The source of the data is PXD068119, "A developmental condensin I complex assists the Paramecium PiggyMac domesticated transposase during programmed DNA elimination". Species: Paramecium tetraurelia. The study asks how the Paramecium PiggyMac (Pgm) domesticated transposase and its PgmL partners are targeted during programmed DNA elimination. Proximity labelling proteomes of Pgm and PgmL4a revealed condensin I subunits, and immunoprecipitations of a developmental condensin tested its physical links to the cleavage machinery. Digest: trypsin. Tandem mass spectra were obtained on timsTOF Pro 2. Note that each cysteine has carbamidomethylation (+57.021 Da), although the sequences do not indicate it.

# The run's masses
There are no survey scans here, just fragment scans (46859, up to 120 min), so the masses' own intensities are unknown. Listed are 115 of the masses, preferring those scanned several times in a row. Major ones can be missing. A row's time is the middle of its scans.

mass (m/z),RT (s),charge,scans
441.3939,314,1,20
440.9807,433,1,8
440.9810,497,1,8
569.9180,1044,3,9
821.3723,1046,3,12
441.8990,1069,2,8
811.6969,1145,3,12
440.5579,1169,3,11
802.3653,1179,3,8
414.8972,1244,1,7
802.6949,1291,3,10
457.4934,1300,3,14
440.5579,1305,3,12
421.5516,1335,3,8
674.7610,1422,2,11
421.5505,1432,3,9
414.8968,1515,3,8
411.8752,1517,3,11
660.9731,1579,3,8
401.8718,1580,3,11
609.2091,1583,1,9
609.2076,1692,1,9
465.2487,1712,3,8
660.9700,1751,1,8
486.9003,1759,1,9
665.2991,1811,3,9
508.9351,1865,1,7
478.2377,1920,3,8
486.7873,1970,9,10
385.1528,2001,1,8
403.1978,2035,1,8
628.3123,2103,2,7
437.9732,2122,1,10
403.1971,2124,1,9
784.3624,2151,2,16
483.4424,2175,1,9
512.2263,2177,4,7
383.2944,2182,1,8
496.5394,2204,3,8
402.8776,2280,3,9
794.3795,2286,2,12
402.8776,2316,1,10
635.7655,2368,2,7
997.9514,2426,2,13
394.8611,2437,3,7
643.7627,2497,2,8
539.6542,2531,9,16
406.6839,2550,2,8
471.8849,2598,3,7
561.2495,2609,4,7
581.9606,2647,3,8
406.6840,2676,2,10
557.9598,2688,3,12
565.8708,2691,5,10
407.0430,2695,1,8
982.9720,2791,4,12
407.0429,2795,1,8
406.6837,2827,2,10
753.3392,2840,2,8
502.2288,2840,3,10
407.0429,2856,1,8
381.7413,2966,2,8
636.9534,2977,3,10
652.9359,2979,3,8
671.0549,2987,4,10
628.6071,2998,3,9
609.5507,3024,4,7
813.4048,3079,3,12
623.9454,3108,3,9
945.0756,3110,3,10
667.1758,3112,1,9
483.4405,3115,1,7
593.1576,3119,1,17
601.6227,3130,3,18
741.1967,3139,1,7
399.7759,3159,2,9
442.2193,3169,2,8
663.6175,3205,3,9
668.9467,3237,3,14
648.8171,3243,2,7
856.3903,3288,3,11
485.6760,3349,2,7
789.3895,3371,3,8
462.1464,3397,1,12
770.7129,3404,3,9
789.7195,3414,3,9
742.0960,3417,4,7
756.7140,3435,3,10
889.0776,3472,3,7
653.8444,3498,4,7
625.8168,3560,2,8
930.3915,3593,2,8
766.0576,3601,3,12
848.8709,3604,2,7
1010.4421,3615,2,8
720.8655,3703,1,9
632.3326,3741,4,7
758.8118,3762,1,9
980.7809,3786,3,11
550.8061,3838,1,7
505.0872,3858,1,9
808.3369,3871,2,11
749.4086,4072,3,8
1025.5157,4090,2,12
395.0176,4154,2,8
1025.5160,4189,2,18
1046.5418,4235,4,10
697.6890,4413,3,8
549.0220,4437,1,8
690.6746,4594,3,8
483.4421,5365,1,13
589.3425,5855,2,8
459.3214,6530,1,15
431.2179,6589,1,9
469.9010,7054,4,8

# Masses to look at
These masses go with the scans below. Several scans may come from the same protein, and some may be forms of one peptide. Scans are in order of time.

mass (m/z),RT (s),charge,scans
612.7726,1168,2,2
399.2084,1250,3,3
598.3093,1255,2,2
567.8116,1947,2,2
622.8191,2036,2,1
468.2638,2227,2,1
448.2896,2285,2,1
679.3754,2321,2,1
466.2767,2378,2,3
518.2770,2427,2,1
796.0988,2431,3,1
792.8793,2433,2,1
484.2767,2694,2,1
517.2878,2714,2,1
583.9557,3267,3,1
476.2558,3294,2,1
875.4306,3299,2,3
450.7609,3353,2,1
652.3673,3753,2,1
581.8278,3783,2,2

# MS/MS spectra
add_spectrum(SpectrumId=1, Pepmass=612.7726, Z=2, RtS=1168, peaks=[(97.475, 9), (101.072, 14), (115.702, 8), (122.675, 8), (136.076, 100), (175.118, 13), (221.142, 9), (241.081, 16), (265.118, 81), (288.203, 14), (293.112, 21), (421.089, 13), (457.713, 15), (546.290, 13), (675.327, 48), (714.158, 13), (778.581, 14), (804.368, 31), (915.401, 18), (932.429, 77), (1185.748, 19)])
Likeliest peptide: YEQEEEEIR
Confidence: 0.99
Source protein: 40S ribosomal protein S3 (GSPATT00020144001, A0DTU4)
Peak labels:
- y(1), 175.12
- y(2), 288.20
- y(4), 546.29
- y(5), 675.33
- y(6), 804.37
- y(7), 932.43
- b(2), 293.11
- y(7)-NH3, 915.40
- y(7)-H2O^2, 457.71
- a(2), 265.12
- immonium Q, 101.07
- immonium Y, 136.08

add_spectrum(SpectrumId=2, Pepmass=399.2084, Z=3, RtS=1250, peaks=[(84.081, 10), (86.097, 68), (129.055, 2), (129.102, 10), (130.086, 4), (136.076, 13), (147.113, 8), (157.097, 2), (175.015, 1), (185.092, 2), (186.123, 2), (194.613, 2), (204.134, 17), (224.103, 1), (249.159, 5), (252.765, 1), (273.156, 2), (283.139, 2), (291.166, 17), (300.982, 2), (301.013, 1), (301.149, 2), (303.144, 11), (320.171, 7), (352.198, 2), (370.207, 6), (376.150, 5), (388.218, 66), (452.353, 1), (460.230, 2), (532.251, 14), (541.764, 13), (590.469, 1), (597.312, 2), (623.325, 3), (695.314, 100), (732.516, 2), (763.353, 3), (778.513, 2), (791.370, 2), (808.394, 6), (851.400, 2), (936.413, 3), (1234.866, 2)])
Likeliest peptide: IYRPYDPSGK
Confidence: 0.99
Source protein: 40S ribosomal protein S3 (GSPATT00020144001, A0DTU4)
Peak labels:
- y(1), 147.11
- y(2), 204.13
- y(3), 291.17
- y(4), 388.22
- y(4)^2, 194.61
- y(7), 763.35
- y(8)^2, 460.23
- y(9)^2, 541.76
- b(6), 808.39
- y(1)-H2O, 129.10
- y(1)-NH3, 130.09
- y(2)-H2O, 186.12
- y(3)-H2O, 273.16
- y(4)-H2O, 370.21
- b(6)-NH3, 791.37
- a(2), 249.16
- int. PS-CO, 157.10
- int. PS, 185.09
- int. YR, 320.17
- int. PYD, 376.15
- int. RPYD, 532.25
- immonium K-NH3, 84.08
- immonium L/I, 86.10
- immonium Y, 136.08

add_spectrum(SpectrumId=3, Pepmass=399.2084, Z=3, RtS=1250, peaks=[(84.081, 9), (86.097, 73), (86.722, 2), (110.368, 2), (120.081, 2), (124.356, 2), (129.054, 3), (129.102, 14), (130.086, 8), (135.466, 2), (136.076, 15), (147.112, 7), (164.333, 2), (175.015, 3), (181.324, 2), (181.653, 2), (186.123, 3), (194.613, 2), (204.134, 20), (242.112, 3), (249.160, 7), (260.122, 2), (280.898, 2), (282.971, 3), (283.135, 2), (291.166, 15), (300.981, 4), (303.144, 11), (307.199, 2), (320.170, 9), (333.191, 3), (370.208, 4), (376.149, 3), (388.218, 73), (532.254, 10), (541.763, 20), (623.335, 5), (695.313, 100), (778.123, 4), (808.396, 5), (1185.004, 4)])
The same precursor as scan 2 and at about the same time. Recurring here: that scan's b(6), y(1), y(2), y(3), y(4), y(4)^2 and y(9)^2.
Likeliest peptide: IYRPYDPSGK
Confidence: 0.99
Source protein: 40S ribosomal protein S3 (GSPATT00020144001, A0DTU4)
Peak labels:
- y(1), 147.11
- y(2), 204.13
- y(3), 291.17
- y(4), 388.22
- y(4)^2, 194.61
- y(9)^2, 541.76
- b(6), 808.40
- y(1)-H2O, 129.10
- y(1)-NH3, 130.09
- y(2)-H2O, 186.12
- y(4)-H2O, 370.21
- a(2), 249.16
- int. PSG, 242.11
- int. YR, 320.17
- int. PYD, 376.15
- int. RPYD, 532.25
- immonium K-NH3, 84.08
- immonium L/I, 86.10
- immonium Y, 136.08

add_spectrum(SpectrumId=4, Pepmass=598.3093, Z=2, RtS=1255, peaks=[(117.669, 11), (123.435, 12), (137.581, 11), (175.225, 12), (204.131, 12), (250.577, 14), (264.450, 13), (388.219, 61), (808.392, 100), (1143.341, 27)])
The same neutral mass as scan 2, in a different charge state and at about the same time. The peaks in common include that scan's b(6), y(2) and y(4).
Likeliest peptide: IYRPYDPSGK
Confidence: 0.60
Source protein: 40S ribosomal protein S3 (GSPATT00020144001, A0DTU4), if the peptide is right
Peak labels:
- y(2), 204.13
- y(4), 388.22
- b(6), 808.39

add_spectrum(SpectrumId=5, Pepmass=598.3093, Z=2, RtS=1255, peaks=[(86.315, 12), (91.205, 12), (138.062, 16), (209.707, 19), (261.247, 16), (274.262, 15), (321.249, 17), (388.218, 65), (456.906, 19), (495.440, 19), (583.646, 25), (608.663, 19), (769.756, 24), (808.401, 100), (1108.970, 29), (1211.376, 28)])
Likeliest peptide: IYRPYDPSGK
Confidence: 0.60
Source protein: 40S ribosomal protein S3 (GSPATT00020144001, A0DTU4), if the peptide is right
Peak labels:
- y(4), 388.22
- b(6), 808.40

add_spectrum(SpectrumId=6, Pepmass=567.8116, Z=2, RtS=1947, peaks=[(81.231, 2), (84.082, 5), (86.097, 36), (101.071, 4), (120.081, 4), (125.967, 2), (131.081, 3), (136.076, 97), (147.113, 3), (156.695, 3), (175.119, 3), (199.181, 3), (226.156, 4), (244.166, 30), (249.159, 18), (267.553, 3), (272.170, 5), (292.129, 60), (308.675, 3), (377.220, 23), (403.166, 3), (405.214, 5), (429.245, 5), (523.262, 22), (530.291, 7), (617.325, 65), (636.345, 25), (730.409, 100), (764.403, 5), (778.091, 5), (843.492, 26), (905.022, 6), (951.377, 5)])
Likeliest peptide: AGYIISTGQPK
Confidence: 0.99
Source protein: 40S ribosomal protein S3 (GSPATT00020144001, A0DTU4)
Peak labels:
- y(1), 147.11
- y(2), 244.17
- y(4), 429.25
- y(5), 530.29
- y(6), 617.33
- y(7), 730.41
- y(8), 843.49
- b(3), 292.13
- b(4), 405.21
- y(2)-H2O, 226.16
- a(2), 101.07
- a(4), 377.22
- immonium K-NH3, 84.08
- immonium L/I, 86.10
- immonium Y, 136.08

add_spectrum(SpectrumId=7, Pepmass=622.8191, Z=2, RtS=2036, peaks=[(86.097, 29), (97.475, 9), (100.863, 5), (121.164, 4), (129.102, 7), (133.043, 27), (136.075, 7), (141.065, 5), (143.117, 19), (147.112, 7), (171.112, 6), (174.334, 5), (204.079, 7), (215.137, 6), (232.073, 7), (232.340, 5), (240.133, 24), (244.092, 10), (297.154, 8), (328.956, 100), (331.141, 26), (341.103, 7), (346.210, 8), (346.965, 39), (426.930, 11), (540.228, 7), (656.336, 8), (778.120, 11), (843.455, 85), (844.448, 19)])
Likeliest peptide: GLCAPAQAESLK
Confidence: 0.90
Source protein: 40S ribosomal protein S3 (GSPATT00020144001, A0DTU4)
Peak labels:
- y(1), 147.11
- y(8), 843.46
- b(2), 171.11
- b(3), 331.14
- y(1)-H2O, 129.10
- a(2), 143.12
- int. APA, 240.13
- int. PAQ, 297.15
- immonium L/I, 86.10
- immonium C(cam), 133.04

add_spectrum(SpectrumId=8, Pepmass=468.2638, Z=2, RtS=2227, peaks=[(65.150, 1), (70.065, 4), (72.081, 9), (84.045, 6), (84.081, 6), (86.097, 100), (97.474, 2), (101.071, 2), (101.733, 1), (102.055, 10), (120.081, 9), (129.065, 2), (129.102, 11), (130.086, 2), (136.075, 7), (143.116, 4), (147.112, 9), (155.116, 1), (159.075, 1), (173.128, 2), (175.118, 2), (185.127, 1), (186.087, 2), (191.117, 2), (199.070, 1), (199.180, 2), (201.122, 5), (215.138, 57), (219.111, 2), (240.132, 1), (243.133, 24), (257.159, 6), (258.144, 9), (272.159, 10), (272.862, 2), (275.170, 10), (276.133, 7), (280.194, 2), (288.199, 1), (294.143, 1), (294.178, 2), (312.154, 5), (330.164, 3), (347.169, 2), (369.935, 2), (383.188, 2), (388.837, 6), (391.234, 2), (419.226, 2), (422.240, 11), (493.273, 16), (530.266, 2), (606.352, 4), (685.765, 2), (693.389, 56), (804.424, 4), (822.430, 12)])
Likeliest peptide: LESLAFQK
Confidence: 0.99
Source protein: Nuclear transport factor 2 (GSPATT00019617001, A0DS96)
Peak labels:
- y(1), 147.11
- y(2), 275.17
- y(3), 422.24
- y(4), 493.27
- y(5), 606.35
- y(6), 693.39
- y(7), 822.43
- b(2), 243.13
- b(3), 330.16
- y(1)-H2O, 129.10
- y(1)-NH3, 130.09
- y(2)-H2O, 257.16
- y(2)-NH3, 258.14
- y(7)-H2O, 804.42
- b(3)-H2O, 312.15
- a(2), 215.14
- int. SL-CO, 173.13
- int. LA, 185.13
- int. AF-CO, 191.12
- int. SL, 201.12
- int. AF, 219.11
- int. SLA, 272.16
- int. FQ, 276.13
- int. AFQ, 347.17
- int. SLAF, 419.23
- immonium E-H2O, 84.05
- immonium K-NH3, 84.08
- immonium L/I, 86.10
- immonium Q, 101.07
- immonium E, 102.06
- immonium F, 120.08

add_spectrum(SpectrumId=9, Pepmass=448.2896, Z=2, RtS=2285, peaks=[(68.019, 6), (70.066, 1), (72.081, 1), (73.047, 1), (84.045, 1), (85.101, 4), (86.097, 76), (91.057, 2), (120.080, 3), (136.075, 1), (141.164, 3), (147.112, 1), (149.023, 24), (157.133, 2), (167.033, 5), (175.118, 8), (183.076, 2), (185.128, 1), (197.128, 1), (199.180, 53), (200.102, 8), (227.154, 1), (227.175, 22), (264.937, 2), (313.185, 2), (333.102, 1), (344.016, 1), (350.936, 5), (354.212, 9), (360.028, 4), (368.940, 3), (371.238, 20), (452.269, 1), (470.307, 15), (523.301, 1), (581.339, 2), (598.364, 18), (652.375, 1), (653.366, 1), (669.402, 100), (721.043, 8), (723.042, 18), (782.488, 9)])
Likeliest peptide: LLAQVPVR
Confidence: 0.99
Source protein: 40S ribosomal protein S3 (GSPATT00020144001, A0DTU4)
Peak labels:
- y(1), 175.12
- y(3), 371.24
- y(4), 470.31
- y(5), 598.36
- y(6), 669.40
- y(7), 782.49
- b(2), 227.18
- y(3)-NH3, 354.21
- y(5)-NH3, 581.34
- y(6)-NH3, 652.38
- a(2), 199.18
- int. LA-CO, 157.13
- int. LA, 185.13
- int. VP, 197.13
- int. AQ, 200.10
- int. LAQ, 313.19
- immonium P, 70.07
- immonium V, 72.08
- immonium Q-NH3, 84.05
- immonium L/I, 86.10

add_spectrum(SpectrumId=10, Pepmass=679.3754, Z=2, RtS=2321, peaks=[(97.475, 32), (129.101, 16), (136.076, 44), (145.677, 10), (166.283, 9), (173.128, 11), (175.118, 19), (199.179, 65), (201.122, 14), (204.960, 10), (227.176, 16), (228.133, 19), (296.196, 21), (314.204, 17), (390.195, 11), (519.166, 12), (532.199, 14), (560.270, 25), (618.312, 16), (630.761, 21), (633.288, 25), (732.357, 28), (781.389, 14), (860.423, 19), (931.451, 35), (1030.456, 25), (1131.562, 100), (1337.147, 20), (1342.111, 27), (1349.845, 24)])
Likeliest peptide: ILSIANQETVNR
Confidence: 0.99
Source protein: Uncharacterized protein (GSPATT00008719001, A0CNB0)
Peak labels:
- y(1), 175.12
- y(5), 618.31
- y(7), 860.42
- y(8), 931.45
- y(10), 1131.56
- b(2), 227.18
- b(3), 314.20
- b(3)-H2O, 296.20
- a(2), 199.18
- int. LS-CO, 173.13
- int. LS, 201.12

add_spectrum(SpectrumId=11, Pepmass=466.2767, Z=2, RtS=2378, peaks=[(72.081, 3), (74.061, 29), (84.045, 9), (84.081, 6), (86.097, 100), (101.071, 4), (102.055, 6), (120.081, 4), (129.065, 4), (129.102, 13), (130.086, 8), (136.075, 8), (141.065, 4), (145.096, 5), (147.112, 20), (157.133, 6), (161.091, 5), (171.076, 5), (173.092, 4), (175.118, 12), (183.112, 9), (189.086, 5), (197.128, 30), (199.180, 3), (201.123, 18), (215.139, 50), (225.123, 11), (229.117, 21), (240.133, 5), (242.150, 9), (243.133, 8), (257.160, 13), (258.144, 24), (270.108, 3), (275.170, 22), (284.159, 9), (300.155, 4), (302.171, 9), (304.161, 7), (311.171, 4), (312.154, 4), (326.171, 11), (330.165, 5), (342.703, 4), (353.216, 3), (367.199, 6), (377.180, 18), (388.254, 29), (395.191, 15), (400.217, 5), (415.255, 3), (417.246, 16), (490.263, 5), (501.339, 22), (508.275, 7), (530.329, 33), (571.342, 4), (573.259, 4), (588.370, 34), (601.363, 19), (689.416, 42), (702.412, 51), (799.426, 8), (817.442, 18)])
Likeliest peptide: ELTSLIQK
Confidence: 0.98
Source protein: 40S ribosomal protein S3 (GSPATT00020144001, A0DTU4)
Peak labels:
- y(1), 147.11
- y(2), 275.17
- y(3), 388.25
- y(4), 501.34
- y(5), 588.37
- y(6), 689.42
- b(2), 243.13
- y(1)-H2O, 129.10
- y(1)-NH3, 130.09
- y(2)-H2O, 257.16
- y(2)-NH3, 258.14
- y(5)-NH3, 571.34
- b(2)-H2O, 225.12
- b(3)-H2O, 326.17
- a(1), 102.06
- a(2), 215.14
- int. TS-CO, 161.09
- int. TS-H2O, 171.08
- int. SL-H2O, 183.11
- int. TS, 189.09
- int. SL, 201.12
- int. IQ, 242.15
- int. LTS-H2O, 284.16
- int. LTS, 302.17
- int. LTSL, 415.26
- immonium T, 74.06
- immonium E-H2O, 84.05
- immonium K-NH3, 84.08
- immonium L/I, 86.10
- immonium Q, 101.07

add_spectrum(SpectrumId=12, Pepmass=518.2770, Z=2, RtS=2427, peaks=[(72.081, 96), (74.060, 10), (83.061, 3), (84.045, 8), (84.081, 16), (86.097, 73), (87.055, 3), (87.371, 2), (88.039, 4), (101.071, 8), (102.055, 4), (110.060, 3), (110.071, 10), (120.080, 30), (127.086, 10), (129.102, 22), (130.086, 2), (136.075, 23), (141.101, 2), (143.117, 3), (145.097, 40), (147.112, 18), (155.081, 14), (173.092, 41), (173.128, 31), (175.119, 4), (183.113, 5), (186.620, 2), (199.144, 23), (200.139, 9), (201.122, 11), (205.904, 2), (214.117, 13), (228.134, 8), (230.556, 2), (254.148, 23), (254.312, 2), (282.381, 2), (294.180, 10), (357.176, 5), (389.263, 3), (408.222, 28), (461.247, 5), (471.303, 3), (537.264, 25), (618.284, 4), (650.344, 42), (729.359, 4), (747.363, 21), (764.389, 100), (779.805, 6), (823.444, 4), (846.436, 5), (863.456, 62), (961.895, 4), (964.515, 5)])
Likeliest peptide: ATVNLENFK
Confidence: 0.99
Source protein: Uncharacterized protein (GSPATT00001771001, A0D6R3)
Peak labels:
- y(1), 147.11
- y(2), 294.18
- y(3), 408.22
- y(4), 537.26
- y(5), 650.34
- y(6), 764.39
- y(7), 863.46
- y(8), 964.52
- b(2), 173.09
- y(1)-H2O, 129.10
- y(1)-NH3, 130.09
- y(6)-NH3, 747.36
- y(7)-NH3, 846.44
- b(2)-H2O, 155.08
- b(3)-H2O, 254.15
- a(2), 145.10
- int. TV-CO, 173.13
- int. TV-H2O, 183.11
- int. NL-CO, 200.14
- int. TV, 201.12
- int. VN, 214.12
- int. NL, 228.13
- int. NLE, 357.18
- immonium V, 72.08
- immonium T, 74.06
- immonium E-H2O, 84.05
- immonium K-NH3, 84.08
- immonium L/I, 86.10
- immonium N, 87.06
- immonium E, 102.06
- immonium F, 120.08

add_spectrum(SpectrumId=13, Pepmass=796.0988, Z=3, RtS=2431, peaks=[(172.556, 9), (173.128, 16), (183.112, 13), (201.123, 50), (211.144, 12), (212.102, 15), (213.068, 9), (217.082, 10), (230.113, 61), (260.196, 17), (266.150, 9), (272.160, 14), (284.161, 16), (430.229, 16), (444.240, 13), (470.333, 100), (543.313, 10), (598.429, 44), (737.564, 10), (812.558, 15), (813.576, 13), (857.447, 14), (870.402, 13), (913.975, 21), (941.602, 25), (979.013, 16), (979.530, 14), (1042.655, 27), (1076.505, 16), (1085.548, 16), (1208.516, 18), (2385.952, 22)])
Likeliest peptide: VTTQIQNSSEQQTETIKPILK
Confidence: 0.90
Source protein: PHD-type domain-containing protein (GSPATT00033634001, A0BZ14)
Peak labels:
- y(2), 260.20
- y(4), 470.33
- y(5), 598.43
- y(7), 812.56
- y(8), 941.60
- y(9), 1042.66
- b(2), 201.12
- b(4), 430.23
- b(5), 543.31
- y(16)-NH3^2, 913.98
- b(2)-H2O, 183.11
- b(3)-H2O, 284.16
- a(2), 173.13
- int. PI, 211.14
- int. TQ-H2O, 212.10
- int. SE, 217.08
- int. TQ, 230.11

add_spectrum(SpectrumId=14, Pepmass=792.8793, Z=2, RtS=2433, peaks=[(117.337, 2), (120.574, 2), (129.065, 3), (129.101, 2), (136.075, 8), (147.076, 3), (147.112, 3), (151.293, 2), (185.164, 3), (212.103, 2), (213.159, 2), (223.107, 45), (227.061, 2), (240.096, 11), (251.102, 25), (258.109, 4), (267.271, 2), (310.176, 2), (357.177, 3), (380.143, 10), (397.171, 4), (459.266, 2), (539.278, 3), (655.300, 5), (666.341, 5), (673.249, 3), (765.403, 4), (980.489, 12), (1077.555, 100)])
Likeliest peptide: SYEQPNTVNELYK
Confidence: 0.99
Source protein: Uncharacterized protein (GSPATT00001771001, A0D6R3)
Peak labels:
- y(1), 147.11
- y(2), 310.18
- y(5), 666.34
- y(6), 765.40
- y(8), 980.49
- y(9), 1077.56
- y(9)^2, 539.28
- b(2), 251.10
- b(3), 380.14
- y(1)-H2O, 129.10
- a(2), 223.11
- int. PN, 212.10
- int. NEL, 357.18
- int. PNTVNE, 655.30
- immonium Y, 136.08

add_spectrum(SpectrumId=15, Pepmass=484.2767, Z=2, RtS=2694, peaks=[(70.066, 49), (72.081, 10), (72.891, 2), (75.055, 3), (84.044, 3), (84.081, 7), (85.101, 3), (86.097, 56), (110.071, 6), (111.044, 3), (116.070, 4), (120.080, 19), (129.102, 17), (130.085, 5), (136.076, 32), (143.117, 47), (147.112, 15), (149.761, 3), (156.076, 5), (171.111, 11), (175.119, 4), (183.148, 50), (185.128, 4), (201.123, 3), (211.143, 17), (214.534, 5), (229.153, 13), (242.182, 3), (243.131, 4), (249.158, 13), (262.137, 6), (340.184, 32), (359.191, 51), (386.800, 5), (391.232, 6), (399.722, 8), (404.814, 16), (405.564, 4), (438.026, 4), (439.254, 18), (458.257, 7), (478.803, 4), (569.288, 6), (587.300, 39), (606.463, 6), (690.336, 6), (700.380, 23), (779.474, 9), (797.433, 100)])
Likeliest peptide: GIPIEVPDK
Confidence: 0.99
Source protein: 40S ribosomal protein S3 (GSPATT00020144001, A0DTU4)
Peak labels:
- y(1), 147.11
- y(2), 262.14
- y(3), 359.19
- y(4), 458.26
- y(5), 587.30
- y(6), 700.38
- y(7), 797.43
- b(2), 171.11
- y(1)-H2O, 129.10
- y(1)-NH3, 130.09
- y(5)-H2O, 569.29
- a(2), 143.12
- int. IP-CO, 183.15
- int. IP, 211.14
- int. IE, 243.13
- int. PIE, 340.18
- int. PIEV, 439.25
- immonium P, 70.07
- immonium V, 72.08
- immonium E-H2O, 84.04
- immonium K-NH3, 84.08
- immonium L/I, 86.10

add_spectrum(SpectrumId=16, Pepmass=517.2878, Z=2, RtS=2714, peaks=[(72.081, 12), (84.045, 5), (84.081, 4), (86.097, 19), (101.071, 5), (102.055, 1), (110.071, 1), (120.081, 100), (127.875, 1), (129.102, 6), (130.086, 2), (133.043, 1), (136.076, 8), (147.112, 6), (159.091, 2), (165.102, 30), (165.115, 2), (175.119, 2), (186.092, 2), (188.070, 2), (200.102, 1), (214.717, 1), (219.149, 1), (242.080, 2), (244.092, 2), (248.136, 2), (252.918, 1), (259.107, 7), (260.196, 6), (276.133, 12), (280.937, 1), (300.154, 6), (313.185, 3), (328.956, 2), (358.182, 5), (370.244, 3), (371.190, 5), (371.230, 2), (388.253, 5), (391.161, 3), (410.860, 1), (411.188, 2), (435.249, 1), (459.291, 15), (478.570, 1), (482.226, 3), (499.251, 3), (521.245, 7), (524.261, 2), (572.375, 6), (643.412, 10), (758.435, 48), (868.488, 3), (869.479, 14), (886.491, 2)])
Likeliest peptide: FQDALAQLK
Confidence: 0.99
Source protein: Trichocyst matrix protein (GSPATT00038459001, A0CHU0)
Peak labels:
- y(1), 147.11
- y(2), 260.20
- y(3), 388.25
- y(4), 459.29
- y(5), 572.38
- y(6), 643.41
- y(7), 758.44
- y(8), 886.49
- b(2), 276.13
- b(3), 391.16
- y(1)-H2O, 129.10
- y(1)-NH3, 130.09
- y(3)-H2O, 370.24
- y(3)-NH3, 371.23
- y(8)-H2O, 868.49
- b(2)-NH3, 259.11
- a(2), 248.14
- int. AQ, 200.10
- int. QD, 244.09
- int. DAL, 300.15
- int. LAQ, 313.19
- int. DALA, 371.19
- immonium Q-NH3, 84.05
- immonium K-NH3, 84.08
- immonium L/I, 86.10
- immonium Q, 101.07
- immonium F, 120.08

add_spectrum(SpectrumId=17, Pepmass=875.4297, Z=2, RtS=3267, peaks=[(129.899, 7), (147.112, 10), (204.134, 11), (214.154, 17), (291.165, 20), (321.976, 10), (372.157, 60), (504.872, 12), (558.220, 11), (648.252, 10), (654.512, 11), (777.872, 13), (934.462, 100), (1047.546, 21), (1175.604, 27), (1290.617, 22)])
Likeliest peptide: QIM(+15.99)ADGAIGAECIISGK
Confidence: 0.90
Source protein: 40S ribosomal protein S3 (GSPATT00020144001, A0DTU4)
Peak labels:
- y(1), 147.11
- y(2), 204.13
- y(3), 291.17
- y(9), 934.46
- y(10), 1047.55
- y(12), 1175.60
- b(3)-NH3, 372.16
- b(5)-NH3, 558.22
- a(2), 214.15

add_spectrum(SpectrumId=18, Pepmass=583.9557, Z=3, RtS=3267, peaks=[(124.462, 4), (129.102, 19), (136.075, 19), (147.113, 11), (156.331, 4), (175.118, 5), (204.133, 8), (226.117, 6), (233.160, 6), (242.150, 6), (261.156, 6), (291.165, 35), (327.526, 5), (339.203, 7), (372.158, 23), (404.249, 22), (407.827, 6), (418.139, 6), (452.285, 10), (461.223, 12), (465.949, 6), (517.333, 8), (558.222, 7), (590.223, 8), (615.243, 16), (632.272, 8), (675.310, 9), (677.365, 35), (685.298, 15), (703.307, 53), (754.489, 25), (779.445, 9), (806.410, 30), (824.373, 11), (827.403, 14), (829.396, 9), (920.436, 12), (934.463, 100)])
Same neutral mass as scan 17, in a different charge state and at about the same time. The peaks in common include that scan's y(1), y(2), y(3) and y(9).
Likeliest peptide: QIM(+15.99)ADGAIGAECIISGK
Confidence: 0.99
Source protein: 40S ribosomal protein S3 (GSPATT00020144001, A0DTU4)
Peak labels:
- y(1), 147.11
- y(2), 204.13
- y(3), 291.17
- y(4), 404.25
- y(5), 517.33
- y(6), 677.37
- y(7), 806.41
- y(9), 934.46
- b(2), 242.15
- b(6), 632.27
- b(7), 703.31
- y(1)-H2O, 129.10
- b(3)-NH3, 372.16
- b(5)-NH3, 558.22
- b(6)-NH3, 615.24
- b(7)-H2O, 685.30
- a(7), 675.31
- int. GAEC, 418.14

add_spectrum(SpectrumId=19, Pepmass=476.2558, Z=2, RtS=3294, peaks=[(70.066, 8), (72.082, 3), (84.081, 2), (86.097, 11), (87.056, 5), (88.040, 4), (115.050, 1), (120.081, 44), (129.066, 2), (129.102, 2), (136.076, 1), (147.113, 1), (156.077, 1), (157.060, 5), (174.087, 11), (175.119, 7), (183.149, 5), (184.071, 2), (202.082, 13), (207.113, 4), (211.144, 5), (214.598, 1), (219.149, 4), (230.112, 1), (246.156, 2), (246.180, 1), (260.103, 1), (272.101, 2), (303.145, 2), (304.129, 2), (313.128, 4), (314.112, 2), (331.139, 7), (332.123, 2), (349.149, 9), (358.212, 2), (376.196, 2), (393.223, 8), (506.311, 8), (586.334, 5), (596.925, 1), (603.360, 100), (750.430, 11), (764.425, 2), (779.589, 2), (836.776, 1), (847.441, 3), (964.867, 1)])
Likeliest peptide: NSFPLFAR
Confidence: 0.99
Source protein: Uncharacterized protein (GSPATT00001771001, A0D6R3)
Peak labels:
- y(1), 175.12
- y(2), 246.16
- y(3), 393.22
- y(4), 506.31
- y(5), 603.36
- y(6), 750.43
- b(2), 202.08
- b(3), 349.15
- y(3)-NH3, 376.20
- y(5)-NH3, 586.33
- b(2)-H2O, 184.07
- b(3)-H2O, 331.14
- b(3)-NH3, 332.12
- a(1), 87.06
- a(2), 174.09
- int. PL-CO, 183.15
- int. PL, 211.14
- int. FPL, 358.21
- immonium P, 70.07
- immonium L/I, 86.10
- immonium F, 120.08

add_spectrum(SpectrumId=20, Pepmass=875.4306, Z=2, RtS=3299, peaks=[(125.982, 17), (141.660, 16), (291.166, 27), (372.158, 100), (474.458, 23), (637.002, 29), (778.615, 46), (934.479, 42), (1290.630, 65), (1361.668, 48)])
Likeliest peptide: QIM(+15.99)ADGAIGAECIISGK
Confidence: 0.90
Source protein: 40S ribosomal protein S3 (GSPATT00020144001, A0DTU4)
Peak labels:
- y(3), 291.17
- y(9), 934.48
- y(13), 1290.63
- y(14), 1361.67
- b(3)-NH3, 372.16

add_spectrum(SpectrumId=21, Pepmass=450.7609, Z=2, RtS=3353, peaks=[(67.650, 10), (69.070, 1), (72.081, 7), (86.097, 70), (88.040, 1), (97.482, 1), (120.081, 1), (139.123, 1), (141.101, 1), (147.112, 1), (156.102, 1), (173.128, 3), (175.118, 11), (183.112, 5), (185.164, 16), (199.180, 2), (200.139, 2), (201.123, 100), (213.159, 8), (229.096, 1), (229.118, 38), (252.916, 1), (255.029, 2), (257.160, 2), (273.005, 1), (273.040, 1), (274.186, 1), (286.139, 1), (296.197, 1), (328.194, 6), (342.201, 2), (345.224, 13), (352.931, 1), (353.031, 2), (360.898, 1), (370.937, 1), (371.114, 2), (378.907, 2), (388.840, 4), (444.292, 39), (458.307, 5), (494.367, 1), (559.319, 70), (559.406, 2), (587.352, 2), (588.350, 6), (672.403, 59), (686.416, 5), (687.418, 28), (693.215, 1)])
Likeliest peptide: DLIDVAVR
Confidence: 0.99
Source protein: 40S ribosomal protein S3 (GSPATT00020144001, A0DTU4)
Peak labels:
- y(1), 175.12
- y(2), 274.19
- y(3), 345.22
- y(4), 444.29
- y(5), 559.32
- y(6), 672.40
- b(2), 229.12
- b(3), 342.20
- y(2)-NH3, 257.16
- y(3)-NH3, 328.19
- a(1), 88.04
- a(2), 201.12
- int. DVA, 286.14
- immonium V, 72.08
- immonium L/I, 86.10

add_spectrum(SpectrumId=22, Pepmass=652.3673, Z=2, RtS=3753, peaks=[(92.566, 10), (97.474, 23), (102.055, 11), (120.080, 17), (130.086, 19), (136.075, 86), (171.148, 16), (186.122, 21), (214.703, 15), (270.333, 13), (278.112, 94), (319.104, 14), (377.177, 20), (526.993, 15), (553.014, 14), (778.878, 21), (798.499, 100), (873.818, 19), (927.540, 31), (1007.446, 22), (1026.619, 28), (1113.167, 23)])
Likeliest peptide: YNVEPTLGGILK
Confidence: 0.85
Source protein: BTB domain-containing protein (GSPATT00021933001, A0E0E8)
Peak labels:
- y(8), 798.50
- y(9), 927.54
- b(2), 278.11
- b(3), 377.18
- y(1)-NH3, 130.09
- immonium E, 102.06
- immonium Y, 136.08

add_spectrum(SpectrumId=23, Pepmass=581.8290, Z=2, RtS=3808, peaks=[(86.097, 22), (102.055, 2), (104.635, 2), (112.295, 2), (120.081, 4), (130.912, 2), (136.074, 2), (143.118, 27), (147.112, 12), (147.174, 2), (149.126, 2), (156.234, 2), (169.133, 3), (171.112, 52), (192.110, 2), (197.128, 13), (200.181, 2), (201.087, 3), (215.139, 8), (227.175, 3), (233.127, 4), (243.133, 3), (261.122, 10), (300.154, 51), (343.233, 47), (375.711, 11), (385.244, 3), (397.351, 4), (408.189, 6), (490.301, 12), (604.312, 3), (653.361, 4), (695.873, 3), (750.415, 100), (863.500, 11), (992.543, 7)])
Likeliest peptide: VAEIPYFPVK
Confidence: 0.99
Source protein: Uncharacterized protein (GSPATT00001771001, A0D6R3)
Peak labels:
- y(1), 147.11
- y(3), 343.23
- y(4), 490.30
- y(5), 653.36
- y(6), 750.42
- y(6)^2, 375.71
- y(7), 863.50
- y(8), 992.54
- b(2), 171.11
- b(3), 300.15
- a(2), 143.12
- int. PV-CO, 169.13
- int. PV, 197.13
- int. AE, 201.09
- int. EI-CO, 215.14
- int. PY-CO, 233.13
- int. EI, 243.13
- int. PY, 261.12
- int. PYF, 408.19
- int. PYFPV, 604.31
- immonium L/I, 86.10
- immonium E, 102.06
- immonium F, 120.08
- immonium Y, 136.07

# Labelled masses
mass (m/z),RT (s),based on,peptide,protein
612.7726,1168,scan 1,YEQEEEEIR,40S ribosomal protein S3 (A0DTU4)
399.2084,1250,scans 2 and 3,IYRPYDPSGK,40S ribosomal protein S3 (A0DTU4)
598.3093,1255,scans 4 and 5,IYRPYDPSGK (uncertain),"40S ribosomal protein S3 (A0DTU4), if the peptide is right"
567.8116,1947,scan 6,AGYIISTGQPK,40S ribosomal protein S3 (A0DTU4)
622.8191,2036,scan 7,GLCAPAQAESLK,40S ribosomal protein S3 (A0DTU4)
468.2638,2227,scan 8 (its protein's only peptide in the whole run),LESLAFQK,Nuclear transport factor 2 (A0DS96) (rests on one peptide)
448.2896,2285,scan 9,LLAQVPVR,40S ribosomal protein S3 (A0DTU4)
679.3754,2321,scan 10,ILSIANQETVNR,Uncharacterized protein (A0CNB0)
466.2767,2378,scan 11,ELTSLIQK,40S ribosomal protein S3 (A0DTU4)
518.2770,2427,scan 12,ATVNLENFK,Uncharacterized protein (A0D6R3)
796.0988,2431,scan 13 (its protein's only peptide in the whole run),VTTQIQNSSEQQTETIKPILK,PHD-type domain-containing protein (A0BZ14) (rests on one peptide)
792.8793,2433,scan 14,SYEQPNTVNELYK,Uncharacterized protein (A0D6R3)
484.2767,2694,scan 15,GIPIEVPDK,40S ribosomal protein S3 (A0DTU4)
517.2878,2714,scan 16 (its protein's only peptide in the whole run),FQDALAQLK,Trichocyst matrix protein (A0CHU0) (rests on one peptide)
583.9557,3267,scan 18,QIM(+15.99)ADGAIGAECIISGK,40S ribosomal protein S3 (A0DTU4)
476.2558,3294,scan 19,NSFPLFAR,Uncharacterized protein (A0D6R3)
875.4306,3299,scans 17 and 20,QIM(+15.99)ADGAIGAECIISGK,40S ribosomal protein S3 (A0DTU4)
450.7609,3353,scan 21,DLIDVAVR,40S ribosomal protein S3 (A0DTU4)
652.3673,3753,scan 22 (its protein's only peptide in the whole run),YNVEPTLGGILK,BTB domain-containing protein (A0E0E8) (rests on one peptide)
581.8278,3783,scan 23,VAEIPYFPVK,Uncharacterized protein (A0D6R3)

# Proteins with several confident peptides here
- Scans 1, 2, 3, 6, 7, 9, 11, 15, 17, 18, 20 and 21: 9 peptides of 40S ribosomal protein S3 (GSPATT00020144001, A0DTU4). These scans cover residues 70-77, 97-108, 111-118, 127-143, 156-166, 168-175, 190-199, 201-209 and 217-225 of its 230 residues. Scans 4 and 5 may belong here too.
- Scans 12, 14, 19 and 23: 4 peptides of Uncharacterized protein (GSPATT00001771001, A0D6R3). These scans cover residues 66-78, 82-90, 197-204 and 229-238 of its 346 residues.